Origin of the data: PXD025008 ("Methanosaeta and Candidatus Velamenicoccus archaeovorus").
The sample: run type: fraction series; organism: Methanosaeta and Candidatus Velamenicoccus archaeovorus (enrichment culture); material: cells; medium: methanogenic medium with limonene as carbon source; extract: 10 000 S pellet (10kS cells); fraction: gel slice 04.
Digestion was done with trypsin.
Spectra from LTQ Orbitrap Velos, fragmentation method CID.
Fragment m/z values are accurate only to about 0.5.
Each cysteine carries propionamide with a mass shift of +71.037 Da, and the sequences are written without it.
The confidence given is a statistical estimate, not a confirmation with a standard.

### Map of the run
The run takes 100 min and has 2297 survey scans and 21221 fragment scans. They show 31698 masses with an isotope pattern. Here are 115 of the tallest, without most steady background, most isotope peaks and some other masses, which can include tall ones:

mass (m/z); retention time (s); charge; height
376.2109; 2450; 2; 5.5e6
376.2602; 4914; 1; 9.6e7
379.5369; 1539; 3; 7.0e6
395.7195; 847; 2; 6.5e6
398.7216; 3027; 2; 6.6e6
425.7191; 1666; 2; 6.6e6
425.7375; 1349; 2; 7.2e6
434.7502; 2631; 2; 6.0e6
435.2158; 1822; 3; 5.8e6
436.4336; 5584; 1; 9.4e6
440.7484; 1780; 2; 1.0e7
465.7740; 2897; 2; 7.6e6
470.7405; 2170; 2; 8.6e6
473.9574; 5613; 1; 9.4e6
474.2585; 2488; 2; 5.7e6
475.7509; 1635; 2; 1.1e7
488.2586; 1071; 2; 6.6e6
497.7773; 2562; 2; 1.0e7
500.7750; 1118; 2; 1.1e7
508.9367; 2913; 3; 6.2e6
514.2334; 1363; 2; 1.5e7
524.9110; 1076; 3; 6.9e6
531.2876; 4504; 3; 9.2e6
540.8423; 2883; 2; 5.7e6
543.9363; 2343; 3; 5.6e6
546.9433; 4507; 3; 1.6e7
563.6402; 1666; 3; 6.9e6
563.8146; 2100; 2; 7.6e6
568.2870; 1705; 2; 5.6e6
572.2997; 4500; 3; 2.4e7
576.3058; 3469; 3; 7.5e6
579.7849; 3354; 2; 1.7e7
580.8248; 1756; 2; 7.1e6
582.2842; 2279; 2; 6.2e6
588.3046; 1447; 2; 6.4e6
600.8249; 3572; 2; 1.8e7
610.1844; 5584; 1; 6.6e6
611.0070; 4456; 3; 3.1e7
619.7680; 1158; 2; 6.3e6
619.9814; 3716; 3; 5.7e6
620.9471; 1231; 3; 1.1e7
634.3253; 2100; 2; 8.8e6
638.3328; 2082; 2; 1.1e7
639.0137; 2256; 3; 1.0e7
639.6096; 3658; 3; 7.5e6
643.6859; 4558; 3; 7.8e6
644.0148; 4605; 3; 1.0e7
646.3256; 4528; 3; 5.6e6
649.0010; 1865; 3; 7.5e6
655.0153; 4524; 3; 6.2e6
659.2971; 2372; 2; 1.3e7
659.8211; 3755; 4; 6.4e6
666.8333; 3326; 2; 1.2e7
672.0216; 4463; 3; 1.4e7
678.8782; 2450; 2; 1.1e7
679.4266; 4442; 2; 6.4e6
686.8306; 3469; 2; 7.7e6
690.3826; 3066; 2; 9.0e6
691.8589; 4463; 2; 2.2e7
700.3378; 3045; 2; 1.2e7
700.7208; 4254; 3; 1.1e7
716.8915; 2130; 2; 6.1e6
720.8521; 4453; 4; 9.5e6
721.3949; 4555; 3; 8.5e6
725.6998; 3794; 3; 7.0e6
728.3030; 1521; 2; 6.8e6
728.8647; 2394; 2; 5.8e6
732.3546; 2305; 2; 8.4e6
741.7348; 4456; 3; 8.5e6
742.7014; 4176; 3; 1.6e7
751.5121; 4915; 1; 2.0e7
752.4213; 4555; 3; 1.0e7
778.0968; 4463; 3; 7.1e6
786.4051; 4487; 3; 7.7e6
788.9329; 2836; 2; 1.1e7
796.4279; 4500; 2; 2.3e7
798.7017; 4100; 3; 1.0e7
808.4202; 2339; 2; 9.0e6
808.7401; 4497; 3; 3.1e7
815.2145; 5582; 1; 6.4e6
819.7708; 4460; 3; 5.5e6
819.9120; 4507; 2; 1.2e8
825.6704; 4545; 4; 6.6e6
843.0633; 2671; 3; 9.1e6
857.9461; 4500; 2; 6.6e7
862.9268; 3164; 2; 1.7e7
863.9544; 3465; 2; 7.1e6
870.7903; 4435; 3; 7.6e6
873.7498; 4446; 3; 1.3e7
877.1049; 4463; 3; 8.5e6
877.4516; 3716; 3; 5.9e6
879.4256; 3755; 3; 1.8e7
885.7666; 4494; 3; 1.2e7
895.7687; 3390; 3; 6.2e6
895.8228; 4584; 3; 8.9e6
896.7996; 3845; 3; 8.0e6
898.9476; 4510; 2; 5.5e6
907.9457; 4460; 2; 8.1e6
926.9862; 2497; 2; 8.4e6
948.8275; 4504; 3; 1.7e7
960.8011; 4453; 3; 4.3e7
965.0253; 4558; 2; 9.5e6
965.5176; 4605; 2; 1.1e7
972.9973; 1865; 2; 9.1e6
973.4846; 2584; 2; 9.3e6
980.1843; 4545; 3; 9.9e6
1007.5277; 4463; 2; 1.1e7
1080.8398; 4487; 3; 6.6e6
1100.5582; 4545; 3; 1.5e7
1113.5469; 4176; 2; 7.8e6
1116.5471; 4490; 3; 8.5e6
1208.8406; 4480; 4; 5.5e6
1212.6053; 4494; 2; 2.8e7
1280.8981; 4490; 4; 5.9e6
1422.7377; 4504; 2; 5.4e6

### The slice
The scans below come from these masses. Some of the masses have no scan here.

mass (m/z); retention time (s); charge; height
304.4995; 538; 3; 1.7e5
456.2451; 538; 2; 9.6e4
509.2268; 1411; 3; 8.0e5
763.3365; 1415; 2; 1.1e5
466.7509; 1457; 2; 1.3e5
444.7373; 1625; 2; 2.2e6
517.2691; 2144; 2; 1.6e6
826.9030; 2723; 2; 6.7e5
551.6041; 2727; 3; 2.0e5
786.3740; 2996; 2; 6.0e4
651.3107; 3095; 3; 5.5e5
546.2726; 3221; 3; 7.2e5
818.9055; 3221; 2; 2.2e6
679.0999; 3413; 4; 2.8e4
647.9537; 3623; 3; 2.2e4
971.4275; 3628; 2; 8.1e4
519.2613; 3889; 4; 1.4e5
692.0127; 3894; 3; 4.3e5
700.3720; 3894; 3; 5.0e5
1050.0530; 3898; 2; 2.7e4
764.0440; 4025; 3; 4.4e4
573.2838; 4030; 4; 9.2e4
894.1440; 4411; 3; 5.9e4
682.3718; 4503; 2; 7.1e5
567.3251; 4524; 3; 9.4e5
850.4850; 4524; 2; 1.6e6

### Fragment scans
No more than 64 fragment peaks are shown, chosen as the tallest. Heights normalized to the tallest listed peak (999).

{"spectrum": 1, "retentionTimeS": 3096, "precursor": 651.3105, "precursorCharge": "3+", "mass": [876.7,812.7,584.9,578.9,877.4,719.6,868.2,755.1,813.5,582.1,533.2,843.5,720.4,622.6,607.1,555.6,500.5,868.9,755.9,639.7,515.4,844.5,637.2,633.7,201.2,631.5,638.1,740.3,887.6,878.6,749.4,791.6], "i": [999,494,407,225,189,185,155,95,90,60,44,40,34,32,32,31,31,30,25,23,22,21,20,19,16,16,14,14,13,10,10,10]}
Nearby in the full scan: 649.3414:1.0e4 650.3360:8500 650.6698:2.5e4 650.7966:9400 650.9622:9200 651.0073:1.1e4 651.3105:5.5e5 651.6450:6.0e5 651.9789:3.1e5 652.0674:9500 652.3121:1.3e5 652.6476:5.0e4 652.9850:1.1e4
Peptide call: SLQDAFQYRPDYYSAK
Certainty: secure
What each peak is:
500.5	y8²⁺
515.4	b5
555.6	b9²⁺
578.9	y14-H2O³⁺
582.1	y9²⁺
584.9	y14³⁺
622.6	y15³⁺
719.6	y11²⁺
755.1	y12²⁺
812.7	y13²⁺
843.5	y7
844.5	y7+i
868.2	b14²⁺
876.7	y14²⁺

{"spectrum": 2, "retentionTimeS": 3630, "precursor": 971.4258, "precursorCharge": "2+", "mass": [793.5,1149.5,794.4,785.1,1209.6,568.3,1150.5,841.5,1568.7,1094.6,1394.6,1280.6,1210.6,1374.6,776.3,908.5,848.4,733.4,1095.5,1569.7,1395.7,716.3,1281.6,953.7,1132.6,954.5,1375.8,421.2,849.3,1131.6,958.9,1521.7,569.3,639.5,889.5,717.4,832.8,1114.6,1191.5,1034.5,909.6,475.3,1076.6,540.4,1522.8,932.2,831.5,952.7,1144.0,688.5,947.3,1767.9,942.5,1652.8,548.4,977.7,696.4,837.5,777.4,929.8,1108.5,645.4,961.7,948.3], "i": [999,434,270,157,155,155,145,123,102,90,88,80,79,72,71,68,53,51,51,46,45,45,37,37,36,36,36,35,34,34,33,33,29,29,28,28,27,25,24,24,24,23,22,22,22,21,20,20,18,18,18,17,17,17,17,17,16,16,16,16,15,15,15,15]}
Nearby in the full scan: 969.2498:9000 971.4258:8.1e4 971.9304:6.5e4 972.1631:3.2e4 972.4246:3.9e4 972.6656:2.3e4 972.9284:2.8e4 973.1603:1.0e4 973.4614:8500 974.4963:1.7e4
Peptide call: FLICNADEGDPGAFMDR
Certainty: secure
What each peak is:
421.2	y3
568.3	y4
569.3	y4+i
639.5	y5
645.4	b5-NH3
696.4	y6
716.3	b6-NH3
733.4	b6
785.1	y14²⁺
793.5	y7
794.4	y7+i
831.5	b7-NH3
841.5	y15²⁺
848.4	b7
849.3	b7+i
908.5	y8
909.6	y8+i
1034.5	b9
1076.6	y10-H2O
1094.6	y10
1095.5	y10+i
1131.6	b10-H2O
1132.6	b10-NH3
1149.5	b10
1150.5	b10+i
1191.5	y11-H2O
1209.6	y11
1210.6	y11+i
1280.6	y12
1281.6	y12+i
1374.6	b13
1375.8	b13+i
1394.6	y13
1395.7	y13+i
1521.7	b14
1522.8	b14+i
1568.7	y14
1569.7	y14+i
1652.8	b15

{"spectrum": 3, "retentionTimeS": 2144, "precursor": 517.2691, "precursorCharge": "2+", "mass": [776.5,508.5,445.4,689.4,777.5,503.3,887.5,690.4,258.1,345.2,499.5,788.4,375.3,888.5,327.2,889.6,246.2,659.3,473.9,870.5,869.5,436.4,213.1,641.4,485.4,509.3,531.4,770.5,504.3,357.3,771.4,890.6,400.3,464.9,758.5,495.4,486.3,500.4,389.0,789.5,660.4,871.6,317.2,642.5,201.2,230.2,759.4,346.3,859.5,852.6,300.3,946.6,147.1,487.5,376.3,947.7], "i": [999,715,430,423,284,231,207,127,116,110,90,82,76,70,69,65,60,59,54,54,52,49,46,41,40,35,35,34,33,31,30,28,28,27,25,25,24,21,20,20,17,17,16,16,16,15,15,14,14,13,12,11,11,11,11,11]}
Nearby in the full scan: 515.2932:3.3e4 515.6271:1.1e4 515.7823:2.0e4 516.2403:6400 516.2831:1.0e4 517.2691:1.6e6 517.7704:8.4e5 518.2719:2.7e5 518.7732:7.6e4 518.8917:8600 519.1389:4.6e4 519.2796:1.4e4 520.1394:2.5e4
Peptide call: SGLSWQEVK
Certainty: secure
What each peak is:
147.1	y1
230.2	a3
246.2	y2
258.1	b3
327.2	b4-H2O
345.2	b4
357.3	y3-H2O
375.3	y3
376.3	y3+i
389.0	y6²⁺
445.4	y7²⁺
473.9	y8²⁺
485.4	y4-H2O
503.3	y4
504.3	y4+i
508.5	prec-H2O²⁺
531.4	b5
641.4	b6-H2O
642.5	b6-H2O+i
659.3	b6
660.4	b6+i
689.4	y5
690.4	y5+i
758.5	y6-H2O
776.5	y6
777.5	y6+i
788.4	b7
789.5	b7+i
869.5	b8-H2O
870.5	b8-NH3
887.5	b8
888.5	b8+i

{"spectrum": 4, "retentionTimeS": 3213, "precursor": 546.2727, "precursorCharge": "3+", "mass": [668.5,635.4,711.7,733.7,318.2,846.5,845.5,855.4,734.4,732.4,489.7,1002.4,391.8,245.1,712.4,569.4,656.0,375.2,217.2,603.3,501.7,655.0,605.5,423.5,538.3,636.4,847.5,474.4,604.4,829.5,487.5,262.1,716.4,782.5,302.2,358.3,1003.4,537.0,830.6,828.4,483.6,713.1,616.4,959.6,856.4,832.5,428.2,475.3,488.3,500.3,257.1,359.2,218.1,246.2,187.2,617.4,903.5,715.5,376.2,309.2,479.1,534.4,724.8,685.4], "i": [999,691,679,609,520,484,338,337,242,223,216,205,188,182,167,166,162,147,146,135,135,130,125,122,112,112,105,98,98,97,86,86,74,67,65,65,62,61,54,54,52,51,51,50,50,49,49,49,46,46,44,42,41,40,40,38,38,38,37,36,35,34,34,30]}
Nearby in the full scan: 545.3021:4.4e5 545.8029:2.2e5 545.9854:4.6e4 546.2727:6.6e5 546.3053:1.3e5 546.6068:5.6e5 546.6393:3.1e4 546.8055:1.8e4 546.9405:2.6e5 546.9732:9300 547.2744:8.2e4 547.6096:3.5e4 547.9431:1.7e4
Peptide call: AVMPTPEEFPYTVR
Certainty: secure
What each peak is:
302.2	b3
318.2	y5²⁺
358.3	y3-NH3
375.2	y3
376.2	y3+i
391.8	y6²⁺
428.2	b8²⁺
500.3	b5
501.7	b9²⁺
538.3	y4
569.4	y9²⁺
635.4	y5
636.4	y5+i
668.5	y11²⁺
733.7	y12²⁺
782.5	y6
855.4	b8
856.4	b8+i
1002.4	b9
1003.4	b9+i

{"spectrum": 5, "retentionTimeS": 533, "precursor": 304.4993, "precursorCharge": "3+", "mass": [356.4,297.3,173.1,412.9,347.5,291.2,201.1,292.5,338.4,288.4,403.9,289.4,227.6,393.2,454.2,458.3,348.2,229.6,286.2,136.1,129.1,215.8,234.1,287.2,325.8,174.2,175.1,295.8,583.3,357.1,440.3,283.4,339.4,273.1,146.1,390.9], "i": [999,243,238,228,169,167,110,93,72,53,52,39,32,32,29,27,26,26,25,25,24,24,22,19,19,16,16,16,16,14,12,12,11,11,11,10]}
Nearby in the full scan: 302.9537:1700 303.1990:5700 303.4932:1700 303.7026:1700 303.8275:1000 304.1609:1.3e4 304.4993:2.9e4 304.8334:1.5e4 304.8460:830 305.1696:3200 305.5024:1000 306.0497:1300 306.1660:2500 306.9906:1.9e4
Peptide call: SLKEYGSK
Certainty: secure
What each peak is:
129.1	y1-H2O
136.1	imm Y
173.1	a2
201.1	b2
227.6	y4²⁺
229.6	b4²⁺
234.1	y2
291.2	y3
292.5	y5²⁺
347.5	y6-H2O²⁺ or y6-NH3²⁺
356.4	y6²⁺
403.9	y7-H2O²⁺
412.9	y7²⁺
454.2	y4
458.3	b4
583.3	y5

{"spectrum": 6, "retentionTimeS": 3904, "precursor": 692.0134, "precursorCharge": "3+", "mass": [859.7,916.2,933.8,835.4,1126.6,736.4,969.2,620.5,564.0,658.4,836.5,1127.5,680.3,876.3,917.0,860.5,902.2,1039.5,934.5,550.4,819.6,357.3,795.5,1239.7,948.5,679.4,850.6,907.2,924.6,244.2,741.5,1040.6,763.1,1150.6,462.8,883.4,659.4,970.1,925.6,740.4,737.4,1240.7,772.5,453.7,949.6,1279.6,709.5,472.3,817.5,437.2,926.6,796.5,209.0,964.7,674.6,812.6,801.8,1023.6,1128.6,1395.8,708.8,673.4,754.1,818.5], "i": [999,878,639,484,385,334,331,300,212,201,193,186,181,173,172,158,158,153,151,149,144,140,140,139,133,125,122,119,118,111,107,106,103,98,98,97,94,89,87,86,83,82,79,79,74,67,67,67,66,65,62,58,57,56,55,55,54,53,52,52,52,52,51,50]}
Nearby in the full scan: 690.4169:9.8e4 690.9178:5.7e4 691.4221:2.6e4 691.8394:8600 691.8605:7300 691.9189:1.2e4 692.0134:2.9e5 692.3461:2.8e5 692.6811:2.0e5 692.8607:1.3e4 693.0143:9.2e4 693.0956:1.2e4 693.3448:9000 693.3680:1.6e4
Peptide call: HADLLEGVISDEHWDLPK
Certainty: secure
What each peak is:
244.2	y2
357.3	y3
437.2	b4
462.8	y7²⁺
472.3	y4
550.4	b5
564.0	y9²⁺
620.5	y10²⁺
658.4	y5
659.4	y5+i
679.4	b6
708.8	b13²⁺
736.4	b7
737.4	b7+i
754.1	y13-H2O²⁺
763.1	y13²⁺
795.5	y6
796.5	y6+i
801.8	b14²⁺
817.5	b8-H2O
819.6	y14²⁺
835.4	b8
836.5	b8+i
850.6	b15-H2O²⁺
859.7	b15²⁺
876.3	y15²⁺
907.2	b16-H2O²⁺
916.2	b16²⁺
924.6	y7 or y16-H2O²⁺
933.8	y16²⁺
948.5	b9
949.6	b9+i
964.7	b17²⁺
969.2	y17²⁺
1039.5	y8
1040.6	y8+i
1126.6	y9
1127.5	y9+i
1150.6	b11
1239.7	y10
1240.7	y10+i
1279.6	b12
1395.8	y12

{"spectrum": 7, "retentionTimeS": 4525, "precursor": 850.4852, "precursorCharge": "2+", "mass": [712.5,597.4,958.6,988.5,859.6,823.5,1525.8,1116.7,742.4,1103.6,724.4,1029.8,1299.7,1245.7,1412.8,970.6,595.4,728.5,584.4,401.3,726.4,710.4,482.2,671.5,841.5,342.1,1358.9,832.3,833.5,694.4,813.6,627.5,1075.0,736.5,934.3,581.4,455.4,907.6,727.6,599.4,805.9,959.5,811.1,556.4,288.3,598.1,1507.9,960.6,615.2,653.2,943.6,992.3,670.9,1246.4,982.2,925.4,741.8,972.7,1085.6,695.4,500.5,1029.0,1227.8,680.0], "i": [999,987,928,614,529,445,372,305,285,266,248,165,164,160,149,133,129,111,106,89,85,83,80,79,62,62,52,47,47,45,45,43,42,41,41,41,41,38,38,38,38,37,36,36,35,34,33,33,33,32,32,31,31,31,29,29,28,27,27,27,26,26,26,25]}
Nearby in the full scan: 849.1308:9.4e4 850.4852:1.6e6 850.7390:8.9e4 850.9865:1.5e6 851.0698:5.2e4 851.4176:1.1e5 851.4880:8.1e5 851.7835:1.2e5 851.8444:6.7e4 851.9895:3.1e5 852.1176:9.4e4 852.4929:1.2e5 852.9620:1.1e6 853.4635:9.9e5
Peptide call: DILLESAVFDPVLIR
Certainty: secure
What each peak is:
288.3	y2
401.3	y3
455.4	b4
500.5	y4
556.4	a5
584.4	b5
597.4	y5
653.2	b6-H2O
680.0	y12²⁺
694.4	y6-H2O
712.5	y6
724.4	b7-H2O
736.5	y13²⁺
742.4	b7
823.5	b8-H2O
859.6	y7
958.6	y8
959.5	y8+i
970.6	b9-H2O
988.5	b9
1029.8	y9
1085.6	b10-H2O
1103.6	b10
1116.7	y10
1227.8	y11-H2O
1245.7	y11
1299.7	b12
1358.9	y12
1412.8	b13
1507.9	b14-H2O
1525.8	b14

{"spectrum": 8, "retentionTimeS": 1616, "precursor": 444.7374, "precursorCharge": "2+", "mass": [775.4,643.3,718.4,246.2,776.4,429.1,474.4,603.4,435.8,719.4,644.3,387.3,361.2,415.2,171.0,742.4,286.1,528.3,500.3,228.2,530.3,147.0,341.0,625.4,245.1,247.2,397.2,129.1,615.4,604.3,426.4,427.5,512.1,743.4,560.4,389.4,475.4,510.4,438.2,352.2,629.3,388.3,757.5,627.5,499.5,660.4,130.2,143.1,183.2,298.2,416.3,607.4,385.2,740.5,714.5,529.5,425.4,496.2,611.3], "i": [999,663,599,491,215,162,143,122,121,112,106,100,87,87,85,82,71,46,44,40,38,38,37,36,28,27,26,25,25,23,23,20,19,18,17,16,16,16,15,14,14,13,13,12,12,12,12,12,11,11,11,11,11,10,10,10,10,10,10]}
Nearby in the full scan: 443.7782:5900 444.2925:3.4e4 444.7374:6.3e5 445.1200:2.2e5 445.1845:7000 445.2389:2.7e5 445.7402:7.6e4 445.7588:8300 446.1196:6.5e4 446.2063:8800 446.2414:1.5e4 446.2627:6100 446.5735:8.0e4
Peptide call: IGDEIDVK
Certainty: secure
What each peak is:
129.1	y1-H2O
147.0	y1
171.0	b2
228.2	y2-H2O
246.2	y2
286.1	b3
361.2	y3
397.2	b4-H2O
415.2	b4
416.3	b4+i
435.8	prec-H2O²⁺
474.4	y4
475.4	y4+i
500.3	a5
528.3	b5
529.5	b5+i
603.4	y5
604.3	y5+i
615.4	a6
625.4	b6-H2O
643.3	b6
644.3	b6+i
718.4	y6
719.4	y6+i
742.4	b7
743.4	b7+i
775.4	y7
776.4	y7+i

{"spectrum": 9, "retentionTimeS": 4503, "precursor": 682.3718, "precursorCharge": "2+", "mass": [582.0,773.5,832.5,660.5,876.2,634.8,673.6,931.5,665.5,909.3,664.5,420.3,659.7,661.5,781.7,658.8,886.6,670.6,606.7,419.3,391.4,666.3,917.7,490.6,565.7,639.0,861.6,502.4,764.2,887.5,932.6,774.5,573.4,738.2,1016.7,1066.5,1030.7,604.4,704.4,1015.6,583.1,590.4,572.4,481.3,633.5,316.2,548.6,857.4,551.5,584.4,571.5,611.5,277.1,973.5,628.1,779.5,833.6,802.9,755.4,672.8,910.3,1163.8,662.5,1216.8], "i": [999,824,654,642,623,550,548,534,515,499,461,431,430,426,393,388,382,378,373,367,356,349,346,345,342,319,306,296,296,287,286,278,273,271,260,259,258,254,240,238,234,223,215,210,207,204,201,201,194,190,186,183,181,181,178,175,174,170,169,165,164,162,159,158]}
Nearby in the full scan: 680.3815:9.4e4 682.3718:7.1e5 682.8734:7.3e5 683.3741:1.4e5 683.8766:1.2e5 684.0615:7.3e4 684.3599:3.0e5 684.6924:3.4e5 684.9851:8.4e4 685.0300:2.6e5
Peptide call: SLFELLSAFAHK at M+1
Certainty: probable
What each peak is:
502.4	y4
572.4	b5-H2O
573.4	y5
582.0	y10²⁺
590.4	b5
660.5	y6
672.8	prec-H2O²⁺
755.4	y7-H2O
773.5	y7
774.5	y7+i
861.6	b8
886.6	y8
1015.6	y9
1216.8	b11

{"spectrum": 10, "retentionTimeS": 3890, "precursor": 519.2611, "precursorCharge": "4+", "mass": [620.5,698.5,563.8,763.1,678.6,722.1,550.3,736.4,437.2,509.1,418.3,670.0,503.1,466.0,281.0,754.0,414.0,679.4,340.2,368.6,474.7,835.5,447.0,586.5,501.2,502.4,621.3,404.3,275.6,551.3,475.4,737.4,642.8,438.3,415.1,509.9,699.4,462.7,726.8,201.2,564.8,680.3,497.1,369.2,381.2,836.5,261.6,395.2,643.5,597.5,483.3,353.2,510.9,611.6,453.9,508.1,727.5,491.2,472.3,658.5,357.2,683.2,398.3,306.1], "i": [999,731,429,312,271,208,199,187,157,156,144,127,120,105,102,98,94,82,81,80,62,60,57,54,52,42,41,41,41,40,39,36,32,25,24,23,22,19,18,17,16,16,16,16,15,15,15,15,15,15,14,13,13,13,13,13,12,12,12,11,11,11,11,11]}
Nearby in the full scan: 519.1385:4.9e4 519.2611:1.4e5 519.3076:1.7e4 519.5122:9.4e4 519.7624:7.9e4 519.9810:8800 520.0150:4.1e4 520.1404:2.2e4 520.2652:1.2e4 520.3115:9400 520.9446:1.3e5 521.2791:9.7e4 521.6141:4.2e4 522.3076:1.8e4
The same neutral mass as scan 6, at another charge and at about the same time. Recurring here: that scan's b4, b5, b7, b8, y9²⁺, y10²⁺ and y13²⁺.
Peptide call: HADLLEGVISDEHWDLPK
Certainty: secure
What each peak is:
275.6	b5²⁺
340.2	y3-NH3 or b6²⁺
368.6	b7²⁺
414.0	y10³⁺
418.3	b8²⁺
437.2	b4
438.3	b4+i
466.0	b9-H2O²⁺ or y12³⁺
474.7	b9²⁺
550.3	b5
551.3	b5+i
563.8	y9²⁺
620.5	y10²⁺
670.0	y11²⁺
698.5	y12²⁺
736.4	b7
737.4	b7+i
754.0	y13-H2O²⁺
763.1	y13²⁺
835.5	b8
836.5	b8+i

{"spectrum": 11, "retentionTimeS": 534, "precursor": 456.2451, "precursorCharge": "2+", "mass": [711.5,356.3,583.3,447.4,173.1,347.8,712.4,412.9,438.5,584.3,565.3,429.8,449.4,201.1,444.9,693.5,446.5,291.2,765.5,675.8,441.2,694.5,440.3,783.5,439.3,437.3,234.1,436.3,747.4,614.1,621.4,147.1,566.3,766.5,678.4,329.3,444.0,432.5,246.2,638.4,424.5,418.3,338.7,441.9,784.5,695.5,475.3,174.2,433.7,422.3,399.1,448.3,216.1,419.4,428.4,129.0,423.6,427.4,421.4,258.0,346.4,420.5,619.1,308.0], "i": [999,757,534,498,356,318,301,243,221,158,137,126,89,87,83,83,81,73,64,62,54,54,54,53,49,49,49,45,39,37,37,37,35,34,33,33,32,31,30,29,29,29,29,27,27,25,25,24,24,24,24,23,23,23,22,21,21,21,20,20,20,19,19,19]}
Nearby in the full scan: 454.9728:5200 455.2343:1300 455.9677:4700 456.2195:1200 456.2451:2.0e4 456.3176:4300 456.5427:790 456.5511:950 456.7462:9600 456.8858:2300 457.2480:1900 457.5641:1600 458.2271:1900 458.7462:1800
Same neutral mass as scan 5, at another charge and at about the same time. Recurring here: that scan's b2, y2, y3, y5, y6²⁺ and y7²⁺.
Peptide call: SLKEYGSK
Certainty: secure
What each peak is:
147.1	y1
173.1	a2
201.1	b2
234.1	y2
291.2	y3
329.3	b3
356.3	y6²⁺
412.9	y7²⁺
436.3	y4-H2O
437.3	y4-NH3
440.3	b4-H2O
441.2	b4-NH3
447.4	prec-H2O²⁺
565.3	y5-H2O
583.3	y5
584.3	y5+i
621.4	b5
678.4	b6
693.5	y6-H2O
711.5	y6
712.4	y6+i
747.4	b7-H2O
765.5	b7
766.5	b7+i

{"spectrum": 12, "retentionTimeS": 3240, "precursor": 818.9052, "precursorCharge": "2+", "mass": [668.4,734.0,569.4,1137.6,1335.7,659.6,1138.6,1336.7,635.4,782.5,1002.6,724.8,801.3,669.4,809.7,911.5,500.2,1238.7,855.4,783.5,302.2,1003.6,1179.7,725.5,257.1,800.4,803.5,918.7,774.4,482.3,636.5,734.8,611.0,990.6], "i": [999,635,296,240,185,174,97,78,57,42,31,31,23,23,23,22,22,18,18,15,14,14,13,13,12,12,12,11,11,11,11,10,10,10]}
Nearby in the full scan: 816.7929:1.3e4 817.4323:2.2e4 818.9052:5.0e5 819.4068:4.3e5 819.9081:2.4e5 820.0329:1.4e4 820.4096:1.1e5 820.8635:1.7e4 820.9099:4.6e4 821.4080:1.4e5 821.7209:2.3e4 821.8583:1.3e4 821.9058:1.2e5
The same neutral mass as scan 4, in a different charge state and at about the same time. Recurring here: that scan's b3, b5, b8, b9, y5, y6, y11²⁺ and y12²⁺.
Peptide call: AVMPTPEEFPYTVR
Certainty: secure
What each peak is:
302.2	b3
482.3	b5-H2O
500.2	b5
569.4	a6 or y9²⁺
635.4	y5
636.5	y5+i
659.6	y11-H2O²⁺
668.4	y11²⁺
724.8	y12-H2O²⁺
734.0	y12²⁺
782.5	y6
783.5	y6+i
855.4	b8
911.5	y7
1002.6	b9
1003.6	b9+i
1137.6	y9
1138.6	y9+i
1335.7	y11
1336.7	y11+i

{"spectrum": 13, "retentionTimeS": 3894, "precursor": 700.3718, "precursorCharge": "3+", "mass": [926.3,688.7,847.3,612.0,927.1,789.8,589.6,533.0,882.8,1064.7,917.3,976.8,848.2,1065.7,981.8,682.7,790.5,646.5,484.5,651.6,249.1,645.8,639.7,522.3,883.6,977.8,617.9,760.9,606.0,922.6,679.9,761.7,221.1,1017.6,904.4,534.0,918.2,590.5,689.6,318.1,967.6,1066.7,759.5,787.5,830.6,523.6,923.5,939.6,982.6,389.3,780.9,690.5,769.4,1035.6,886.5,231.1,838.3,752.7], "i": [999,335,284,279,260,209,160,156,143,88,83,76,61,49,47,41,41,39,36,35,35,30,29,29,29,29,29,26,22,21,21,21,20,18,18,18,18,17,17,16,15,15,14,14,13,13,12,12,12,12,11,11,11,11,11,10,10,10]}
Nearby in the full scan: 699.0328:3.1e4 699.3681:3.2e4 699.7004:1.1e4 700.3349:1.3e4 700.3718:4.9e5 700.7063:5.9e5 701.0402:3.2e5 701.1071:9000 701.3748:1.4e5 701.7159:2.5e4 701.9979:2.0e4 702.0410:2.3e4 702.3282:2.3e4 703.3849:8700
Peptide call: FTSADGETLLPHALISIEGK
Certainty: secure
What each peak is:
249.1	b2
484.5	y9²⁺
522.3	b5
533.0	y10²⁺
589.6	y11²⁺
617.9	y18³⁺
651.6	y19³⁺
760.9	y14²⁺
789.8	y15²⁺
847.3	y16²⁺
882.8	y17²⁺
917.3	y18-H2O²⁺
922.6	b9
923.5	b9+i
926.3	y18²⁺
1064.7	y10
1065.7	y10+i

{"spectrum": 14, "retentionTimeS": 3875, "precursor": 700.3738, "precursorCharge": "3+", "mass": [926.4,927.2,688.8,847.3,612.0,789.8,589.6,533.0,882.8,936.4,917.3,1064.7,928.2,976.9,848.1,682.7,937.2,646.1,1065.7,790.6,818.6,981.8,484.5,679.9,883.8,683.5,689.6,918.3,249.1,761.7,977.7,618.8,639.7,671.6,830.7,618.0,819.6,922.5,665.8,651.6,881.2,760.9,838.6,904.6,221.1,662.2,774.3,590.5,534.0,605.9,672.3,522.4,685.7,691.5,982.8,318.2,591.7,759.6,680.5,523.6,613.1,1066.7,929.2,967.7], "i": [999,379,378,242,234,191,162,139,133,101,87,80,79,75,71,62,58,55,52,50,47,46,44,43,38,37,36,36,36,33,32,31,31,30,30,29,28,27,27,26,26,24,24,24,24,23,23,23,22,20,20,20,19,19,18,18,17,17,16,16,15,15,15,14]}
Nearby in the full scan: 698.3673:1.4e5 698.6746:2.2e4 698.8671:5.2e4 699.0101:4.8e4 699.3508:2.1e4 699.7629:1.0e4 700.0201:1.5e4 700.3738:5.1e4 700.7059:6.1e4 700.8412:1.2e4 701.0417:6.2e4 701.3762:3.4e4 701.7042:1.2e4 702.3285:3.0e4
The same precursor as scan 13 and at about the same time. The peaks in common include that scan's b2, y11²⁺, y14²⁺, y15²⁺, y16²⁺, y17²⁺ and y18²⁺.
Peptide call: FTSADGETLLPHALISIEGK
Certainty: secure
What each peak is:
249.1	b2
533.0	y5
534.0	y5+i
589.6	y11²⁺
612.0	y18-NH3³⁺ or y18-H2O³⁺
760.9	y14²⁺
789.8	y15²⁺
847.3	y16²⁺
882.8	y17²⁺
917.3	y18-NH3²⁺ or y18-H2O²⁺
926.4	y18²⁺

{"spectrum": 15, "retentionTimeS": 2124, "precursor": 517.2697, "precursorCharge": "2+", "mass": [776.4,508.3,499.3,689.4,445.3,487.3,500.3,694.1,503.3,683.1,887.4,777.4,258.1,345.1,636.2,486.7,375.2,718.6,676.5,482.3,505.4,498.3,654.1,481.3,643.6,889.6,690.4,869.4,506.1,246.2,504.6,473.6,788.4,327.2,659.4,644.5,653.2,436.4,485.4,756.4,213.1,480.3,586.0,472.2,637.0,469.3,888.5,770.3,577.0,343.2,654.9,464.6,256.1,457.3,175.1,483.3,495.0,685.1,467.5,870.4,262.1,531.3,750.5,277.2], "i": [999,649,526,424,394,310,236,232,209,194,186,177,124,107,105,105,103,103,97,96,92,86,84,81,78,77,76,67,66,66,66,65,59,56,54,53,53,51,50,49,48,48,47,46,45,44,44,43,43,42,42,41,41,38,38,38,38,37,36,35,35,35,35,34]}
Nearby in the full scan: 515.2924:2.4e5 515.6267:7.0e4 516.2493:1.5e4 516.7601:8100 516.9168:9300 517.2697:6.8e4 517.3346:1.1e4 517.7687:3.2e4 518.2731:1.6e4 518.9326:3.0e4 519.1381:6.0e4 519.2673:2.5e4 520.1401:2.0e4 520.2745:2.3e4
The same precursor as scan 3 and at about the same time. The peaks in common include scan 3's b7, b8, y2, y3, y4, y5, y6 and y7²⁺.
Peptide call: SGLSWQEVK
Certainty: secure
What each peak is:
246.2	y2
258.1	b3
327.2	b4-H2O
345.1	b4
375.2	y3
445.3	y7²⁺
503.3	y4
508.3	prec-H2O²⁺
531.3	b5
659.4	b6
689.4	y5
690.4	y5+i
770.3	b7-H2O
776.4	y6
777.4	y6+i
788.4	b7
869.4	b8-H2O
887.4	b8
888.5	b8+i
889.6	y7

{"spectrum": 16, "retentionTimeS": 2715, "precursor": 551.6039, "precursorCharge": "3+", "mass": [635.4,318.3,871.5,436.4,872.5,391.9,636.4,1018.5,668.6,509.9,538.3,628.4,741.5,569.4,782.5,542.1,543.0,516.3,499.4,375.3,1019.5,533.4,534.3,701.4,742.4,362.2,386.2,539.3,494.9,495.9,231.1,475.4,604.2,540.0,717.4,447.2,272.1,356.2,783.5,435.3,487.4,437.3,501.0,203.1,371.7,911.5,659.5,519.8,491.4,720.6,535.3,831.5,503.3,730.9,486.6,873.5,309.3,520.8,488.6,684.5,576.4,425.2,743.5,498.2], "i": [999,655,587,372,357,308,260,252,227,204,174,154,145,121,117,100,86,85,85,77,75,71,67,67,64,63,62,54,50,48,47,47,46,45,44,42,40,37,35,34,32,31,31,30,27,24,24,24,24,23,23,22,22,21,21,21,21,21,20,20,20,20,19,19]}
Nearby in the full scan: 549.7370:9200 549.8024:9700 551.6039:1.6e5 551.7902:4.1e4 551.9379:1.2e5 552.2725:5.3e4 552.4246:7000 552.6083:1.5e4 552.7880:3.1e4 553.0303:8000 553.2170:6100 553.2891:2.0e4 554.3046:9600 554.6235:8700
Relative to scan 4, this peptide measures about 15.99 Da heavier. The peaks in common include scan 4's y3, y4, y5, y6, y6²⁺, y9²⁺ and y11²⁺. Moved by the same mass, divided by the ion's charge: that scan's b5 to 516.3, b8 to 871.5, b8²⁺ to 436.4, b9 to 1018.5, b9²⁺ to 509.9.
Peptide call: AVM(ox)PTPEEFPYTVR
Certainty: secure
What each peak is:
318.3	b3 or y5²⁺
371.7	b7²⁺
375.3	y3
391.9	y6²⁺
436.4	b8²⁺
509.9	b9²⁺
516.3	b5
538.3	y4
539.3	y4+i
569.4	y9²⁺
635.4	y5
636.4	y5+i
668.6	y11²⁺
782.5	y6
783.5	y6+i
871.5	b8
872.5	b8+i
911.5	y7
1018.5	b9
1019.5	b9+i

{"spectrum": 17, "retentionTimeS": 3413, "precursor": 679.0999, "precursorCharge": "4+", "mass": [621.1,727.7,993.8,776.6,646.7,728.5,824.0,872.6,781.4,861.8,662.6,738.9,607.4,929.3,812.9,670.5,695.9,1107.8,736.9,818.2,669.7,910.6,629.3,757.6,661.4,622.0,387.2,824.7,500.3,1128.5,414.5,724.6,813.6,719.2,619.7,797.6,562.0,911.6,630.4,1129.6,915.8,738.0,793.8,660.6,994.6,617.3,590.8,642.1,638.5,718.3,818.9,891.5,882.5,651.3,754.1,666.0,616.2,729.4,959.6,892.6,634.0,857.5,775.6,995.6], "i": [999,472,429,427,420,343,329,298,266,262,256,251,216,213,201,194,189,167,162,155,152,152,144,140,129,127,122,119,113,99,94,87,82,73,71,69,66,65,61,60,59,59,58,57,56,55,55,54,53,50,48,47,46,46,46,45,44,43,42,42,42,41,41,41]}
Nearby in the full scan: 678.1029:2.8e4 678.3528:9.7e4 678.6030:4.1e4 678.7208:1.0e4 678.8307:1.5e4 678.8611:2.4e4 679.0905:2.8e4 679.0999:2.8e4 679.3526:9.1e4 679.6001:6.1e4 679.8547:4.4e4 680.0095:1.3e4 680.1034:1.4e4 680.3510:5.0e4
Peptide call: RYPLQTGGLRVEEDELEVELPDR
Certainty: probable
What each peak is:
387.2	y3
500.3	y4
621.1	b11²⁺
629.3	y5
630.4	y5+i
695.9	b18³⁺
736.9	y12²⁺
738.9	b19³⁺
776.6	b20³⁺
857.5	y7
872.6	b15²⁺
929.3	b16²⁺
993.8	b17²⁺
1107.8	b19²⁺

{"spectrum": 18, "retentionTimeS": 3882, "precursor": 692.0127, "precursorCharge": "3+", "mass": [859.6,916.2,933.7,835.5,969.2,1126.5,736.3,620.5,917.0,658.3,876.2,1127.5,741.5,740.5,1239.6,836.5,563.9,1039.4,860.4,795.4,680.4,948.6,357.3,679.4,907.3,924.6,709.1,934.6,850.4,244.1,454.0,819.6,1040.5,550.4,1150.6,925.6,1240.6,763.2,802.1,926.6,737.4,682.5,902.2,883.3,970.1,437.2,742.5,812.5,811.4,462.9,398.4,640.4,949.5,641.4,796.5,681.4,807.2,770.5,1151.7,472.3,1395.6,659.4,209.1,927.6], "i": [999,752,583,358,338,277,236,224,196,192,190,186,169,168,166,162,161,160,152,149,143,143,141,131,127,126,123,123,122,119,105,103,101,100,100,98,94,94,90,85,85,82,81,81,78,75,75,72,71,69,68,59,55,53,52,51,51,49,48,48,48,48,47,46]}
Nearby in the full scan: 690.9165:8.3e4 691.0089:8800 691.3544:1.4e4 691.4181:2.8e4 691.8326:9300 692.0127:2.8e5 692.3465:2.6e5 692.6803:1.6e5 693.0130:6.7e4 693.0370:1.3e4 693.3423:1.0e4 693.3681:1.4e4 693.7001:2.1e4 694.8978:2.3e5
Same neutral mass as scan 10, at another charge and at about the same time. Shared peaks include scan 10's b4, b5, b7, b8, y9²⁺, y10²⁺ and y13²⁺.
Peptide call: HADLLEGVISDEHWDLPK
Certainty: secure
What each peak is:
209.1	b2
244.1	y2
357.3	y3
398.4	y6²⁺
437.2	b4
462.9	y7²⁺
472.3	y4
550.4	b5
563.9	y9²⁺
620.5	y10²⁺
658.3	y5
659.4	y5+i
679.4	b6
709.1	b13²⁺
736.3	b7
737.4	b7+i
763.2	y13²⁺
795.4	y6
796.5	y6+i
802.1	b14²⁺
819.6	y14²⁺
835.5	b8
836.5	b8+i
850.4	b15-H2O²⁺
859.6	b15²⁺
876.2	y15²⁺
916.2	b16²⁺
924.6	y16-H2O²⁺ or y7
933.7	y16²⁺
948.6	b9
949.5	b9+i
969.2	y17²⁺
1039.4	y8
1040.5	y8+i
1126.5	y9
1127.5	y9+i
1150.6	b11
1151.7	b11+i
1239.6	y10
1240.6	y10+i
1395.6	y12

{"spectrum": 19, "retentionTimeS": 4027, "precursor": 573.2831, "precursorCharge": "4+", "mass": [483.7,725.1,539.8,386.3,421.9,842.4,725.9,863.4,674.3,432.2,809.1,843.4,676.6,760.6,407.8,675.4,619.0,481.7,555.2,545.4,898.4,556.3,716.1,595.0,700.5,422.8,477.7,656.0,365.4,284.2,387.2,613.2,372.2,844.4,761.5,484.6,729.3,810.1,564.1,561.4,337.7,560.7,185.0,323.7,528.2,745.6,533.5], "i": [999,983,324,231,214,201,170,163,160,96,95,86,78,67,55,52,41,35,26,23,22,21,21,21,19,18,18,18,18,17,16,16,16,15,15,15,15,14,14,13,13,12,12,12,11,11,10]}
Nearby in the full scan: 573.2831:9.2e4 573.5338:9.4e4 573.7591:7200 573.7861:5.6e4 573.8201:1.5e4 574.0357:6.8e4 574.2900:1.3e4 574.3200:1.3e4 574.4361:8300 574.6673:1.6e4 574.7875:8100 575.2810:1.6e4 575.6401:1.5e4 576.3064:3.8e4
Peptide call: FHFELPAPDFNDKLSDLER
Certainty: secure
What each peak is:
386.3	b6²⁺
421.9	b7²⁺
432.2	b3
483.7	y12³⁺
539.8	y14³⁺
545.4	y9²⁺
619.0	y10²⁺
674.3	b5
675.4	b5+i
676.6	y11²⁺
725.1	y12²⁺
760.6	y13²⁺
809.1	y14²⁺
842.4	b7
843.4	b7+i

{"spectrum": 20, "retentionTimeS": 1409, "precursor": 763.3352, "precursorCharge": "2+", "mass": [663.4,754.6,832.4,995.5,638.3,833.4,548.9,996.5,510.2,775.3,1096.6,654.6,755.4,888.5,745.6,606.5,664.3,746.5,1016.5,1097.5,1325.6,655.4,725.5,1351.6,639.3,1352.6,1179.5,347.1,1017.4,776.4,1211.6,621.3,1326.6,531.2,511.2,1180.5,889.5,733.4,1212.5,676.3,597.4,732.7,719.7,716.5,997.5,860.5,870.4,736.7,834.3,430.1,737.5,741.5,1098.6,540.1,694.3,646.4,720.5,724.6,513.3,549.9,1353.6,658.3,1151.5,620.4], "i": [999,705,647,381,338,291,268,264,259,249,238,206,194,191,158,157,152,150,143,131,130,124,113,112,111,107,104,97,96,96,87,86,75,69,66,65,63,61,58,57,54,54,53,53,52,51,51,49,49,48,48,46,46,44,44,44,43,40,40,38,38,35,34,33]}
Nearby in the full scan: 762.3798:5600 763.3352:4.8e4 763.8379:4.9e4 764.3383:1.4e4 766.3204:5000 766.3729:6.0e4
Peptide call: SINDTYGHQYGDR
Certainty: secure
What each peak is:
347.1	y3
430.1	b4
510.2	y4
511.2	y4+i
513.3	b5-H2O
531.2	b5
548.9	y9²⁺
606.5	y10²⁺
620.4	y5-H2O
621.3	y5-NH3
638.3	y5
639.3	y5+i
663.4	y11²⁺
676.3	b6-H2O
694.3	b6
733.4	b7-H2O
754.6	prec-H2O²⁺
775.3	y6
776.4	y6+i
832.4	y7
833.4	y7+i
860.5	a8
870.4	b8-H2O
888.5	b8
889.5	b8+i
995.5	y8
996.5	y8+i
1016.5	b9
1017.4	b9+i
1096.6	y9
1097.5	y9+i
1151.5	a10
1179.5	b10
1180.5	b10+i
1211.6	y10
1212.5	y10+i
1325.6	y11
1326.6	y11+i
1351.6	b12
1352.6	b12+i

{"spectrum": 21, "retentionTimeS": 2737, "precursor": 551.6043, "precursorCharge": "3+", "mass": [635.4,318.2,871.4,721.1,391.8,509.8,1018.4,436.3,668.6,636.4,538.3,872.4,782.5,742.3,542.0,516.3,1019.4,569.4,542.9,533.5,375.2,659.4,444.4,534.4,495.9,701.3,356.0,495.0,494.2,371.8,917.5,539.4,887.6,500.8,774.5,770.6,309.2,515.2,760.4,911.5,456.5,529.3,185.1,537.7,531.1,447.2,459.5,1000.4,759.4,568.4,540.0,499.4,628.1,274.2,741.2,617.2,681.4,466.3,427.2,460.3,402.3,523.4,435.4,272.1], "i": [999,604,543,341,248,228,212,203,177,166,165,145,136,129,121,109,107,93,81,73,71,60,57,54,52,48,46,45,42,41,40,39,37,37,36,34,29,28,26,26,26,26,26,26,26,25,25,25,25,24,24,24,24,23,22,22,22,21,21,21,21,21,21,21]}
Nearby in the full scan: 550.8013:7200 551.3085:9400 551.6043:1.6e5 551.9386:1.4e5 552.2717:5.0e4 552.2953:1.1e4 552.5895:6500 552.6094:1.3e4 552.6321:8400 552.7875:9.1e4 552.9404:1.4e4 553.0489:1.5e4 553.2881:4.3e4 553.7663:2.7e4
The same precursor as scan 16 and at about the same time. Shared peaks include that scan's y3, y4, y5, y6, y6²⁺, y7, y9²⁺ and y11²⁺.
Peptide call: AVM(ox)PTPEEFPYTVR
Certainty: secure
What each peak is:
274.2	y2
318.2	b3
371.8	b7²⁺
375.2	y3
391.8	y6²⁺
436.3	b8²⁺
509.8	b9²⁺
516.3	b5
538.3	y4
539.4	y4+i
569.4	y9²⁺
635.4	y5
636.4	y5+i
668.6	y11²⁺
742.3	b7
782.5	y6
871.4	b8
872.4	b8+i
911.5	y7
1000.4	b9-H2O
1018.4	b9
1019.4	b9+i

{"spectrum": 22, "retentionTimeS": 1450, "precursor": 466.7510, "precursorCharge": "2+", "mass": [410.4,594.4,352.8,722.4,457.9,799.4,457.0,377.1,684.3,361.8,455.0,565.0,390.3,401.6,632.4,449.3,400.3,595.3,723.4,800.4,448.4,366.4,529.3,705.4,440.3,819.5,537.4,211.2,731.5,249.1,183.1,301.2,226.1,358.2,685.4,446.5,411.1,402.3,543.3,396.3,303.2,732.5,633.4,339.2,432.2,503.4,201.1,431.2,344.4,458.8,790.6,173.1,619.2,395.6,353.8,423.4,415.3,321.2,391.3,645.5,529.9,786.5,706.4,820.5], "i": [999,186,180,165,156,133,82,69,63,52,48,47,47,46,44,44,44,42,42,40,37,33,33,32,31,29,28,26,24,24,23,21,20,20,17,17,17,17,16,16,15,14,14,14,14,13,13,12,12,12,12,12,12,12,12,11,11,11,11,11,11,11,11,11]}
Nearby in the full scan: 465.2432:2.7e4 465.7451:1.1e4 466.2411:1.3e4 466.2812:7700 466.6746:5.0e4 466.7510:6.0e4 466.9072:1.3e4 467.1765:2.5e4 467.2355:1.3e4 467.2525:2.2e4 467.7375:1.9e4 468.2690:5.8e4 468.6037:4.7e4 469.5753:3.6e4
Peptide call: LPQGFSQR
Certainty: secure
What each peak is:
183.1	a2
211.2	b2
352.8	y6-H2O²⁺
361.8	y6²⁺
390.3	y3
391.3	y3+i
410.4	y7²⁺
457.9	prec-H2O²⁺
537.4	y4
594.4	y5
595.3	y5+i
705.4	y6-NH3
706.4	y6-NH3+i
722.4	y6
723.4	y6+i
819.5	y7
820.5	y7+i

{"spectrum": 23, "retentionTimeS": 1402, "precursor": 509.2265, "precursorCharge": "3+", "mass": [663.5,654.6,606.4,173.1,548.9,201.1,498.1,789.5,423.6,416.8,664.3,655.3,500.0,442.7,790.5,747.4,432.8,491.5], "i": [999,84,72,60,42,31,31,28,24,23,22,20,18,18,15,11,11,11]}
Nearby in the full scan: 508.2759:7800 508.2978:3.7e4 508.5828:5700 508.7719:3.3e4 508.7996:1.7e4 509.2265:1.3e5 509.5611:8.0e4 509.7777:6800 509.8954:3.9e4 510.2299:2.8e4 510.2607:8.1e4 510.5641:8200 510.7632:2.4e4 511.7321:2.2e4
Same neutral mass as scan 20, at another charge and at about the same time. Shared peaks include that scan's y9²⁺, y10²⁺ and y11²⁺.
Peptide call: SINDTYGHQYGDR
Certainty: probable
What each peak is:
173.1	a2
201.1	b2
416.8	y7²⁺
498.1	y8²⁺
548.9	y9²⁺
606.4	y10²⁺
654.6	y11-H2O²⁺
663.5	y11²⁺

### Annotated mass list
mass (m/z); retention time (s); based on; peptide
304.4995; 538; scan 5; SLKEYGSK
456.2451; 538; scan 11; SLKEYGSK
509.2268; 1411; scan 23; SINDTYGHQYGDR
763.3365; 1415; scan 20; SINDTYGHQYGDR
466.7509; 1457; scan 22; LPQGFSQR
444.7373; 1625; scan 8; IGDEIDVK
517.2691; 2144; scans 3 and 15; SGLSWQEVK
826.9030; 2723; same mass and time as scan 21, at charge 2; AVM(ox)PTPEEFPYTVR
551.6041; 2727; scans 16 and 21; AVM(ox)PTPEEFPYTVR
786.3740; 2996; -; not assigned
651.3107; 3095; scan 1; SLQDAFQYRPDYYSAK
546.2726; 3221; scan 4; AVMPTPEEFPYTVR
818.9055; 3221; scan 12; AVMPTPEEFPYTVR
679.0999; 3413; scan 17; RYPLQTGGLRVEEDELEVELPDR
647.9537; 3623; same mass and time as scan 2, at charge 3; FLICNADEGDPGAFMDR
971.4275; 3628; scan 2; FLICNADEGDPGAFMDR
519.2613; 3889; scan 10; HADLLEGVISDEHWDLPK
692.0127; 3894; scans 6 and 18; HADLLEGVISDEHWDLPK
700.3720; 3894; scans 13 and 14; FTSADGETLLPHALISIEGK
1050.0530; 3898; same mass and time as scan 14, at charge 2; FTSADGETLLPHALISIEGK
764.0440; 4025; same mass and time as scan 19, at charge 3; FHFELPAPDFNDKLSDLER
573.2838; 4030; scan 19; FHFELPAPDFNDKLSDLER
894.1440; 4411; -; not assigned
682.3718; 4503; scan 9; SLFELLSAFAHK at M+1
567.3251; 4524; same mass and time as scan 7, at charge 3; DILLESAVFDPVLIR
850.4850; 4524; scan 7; DILLESAVFDPVLIR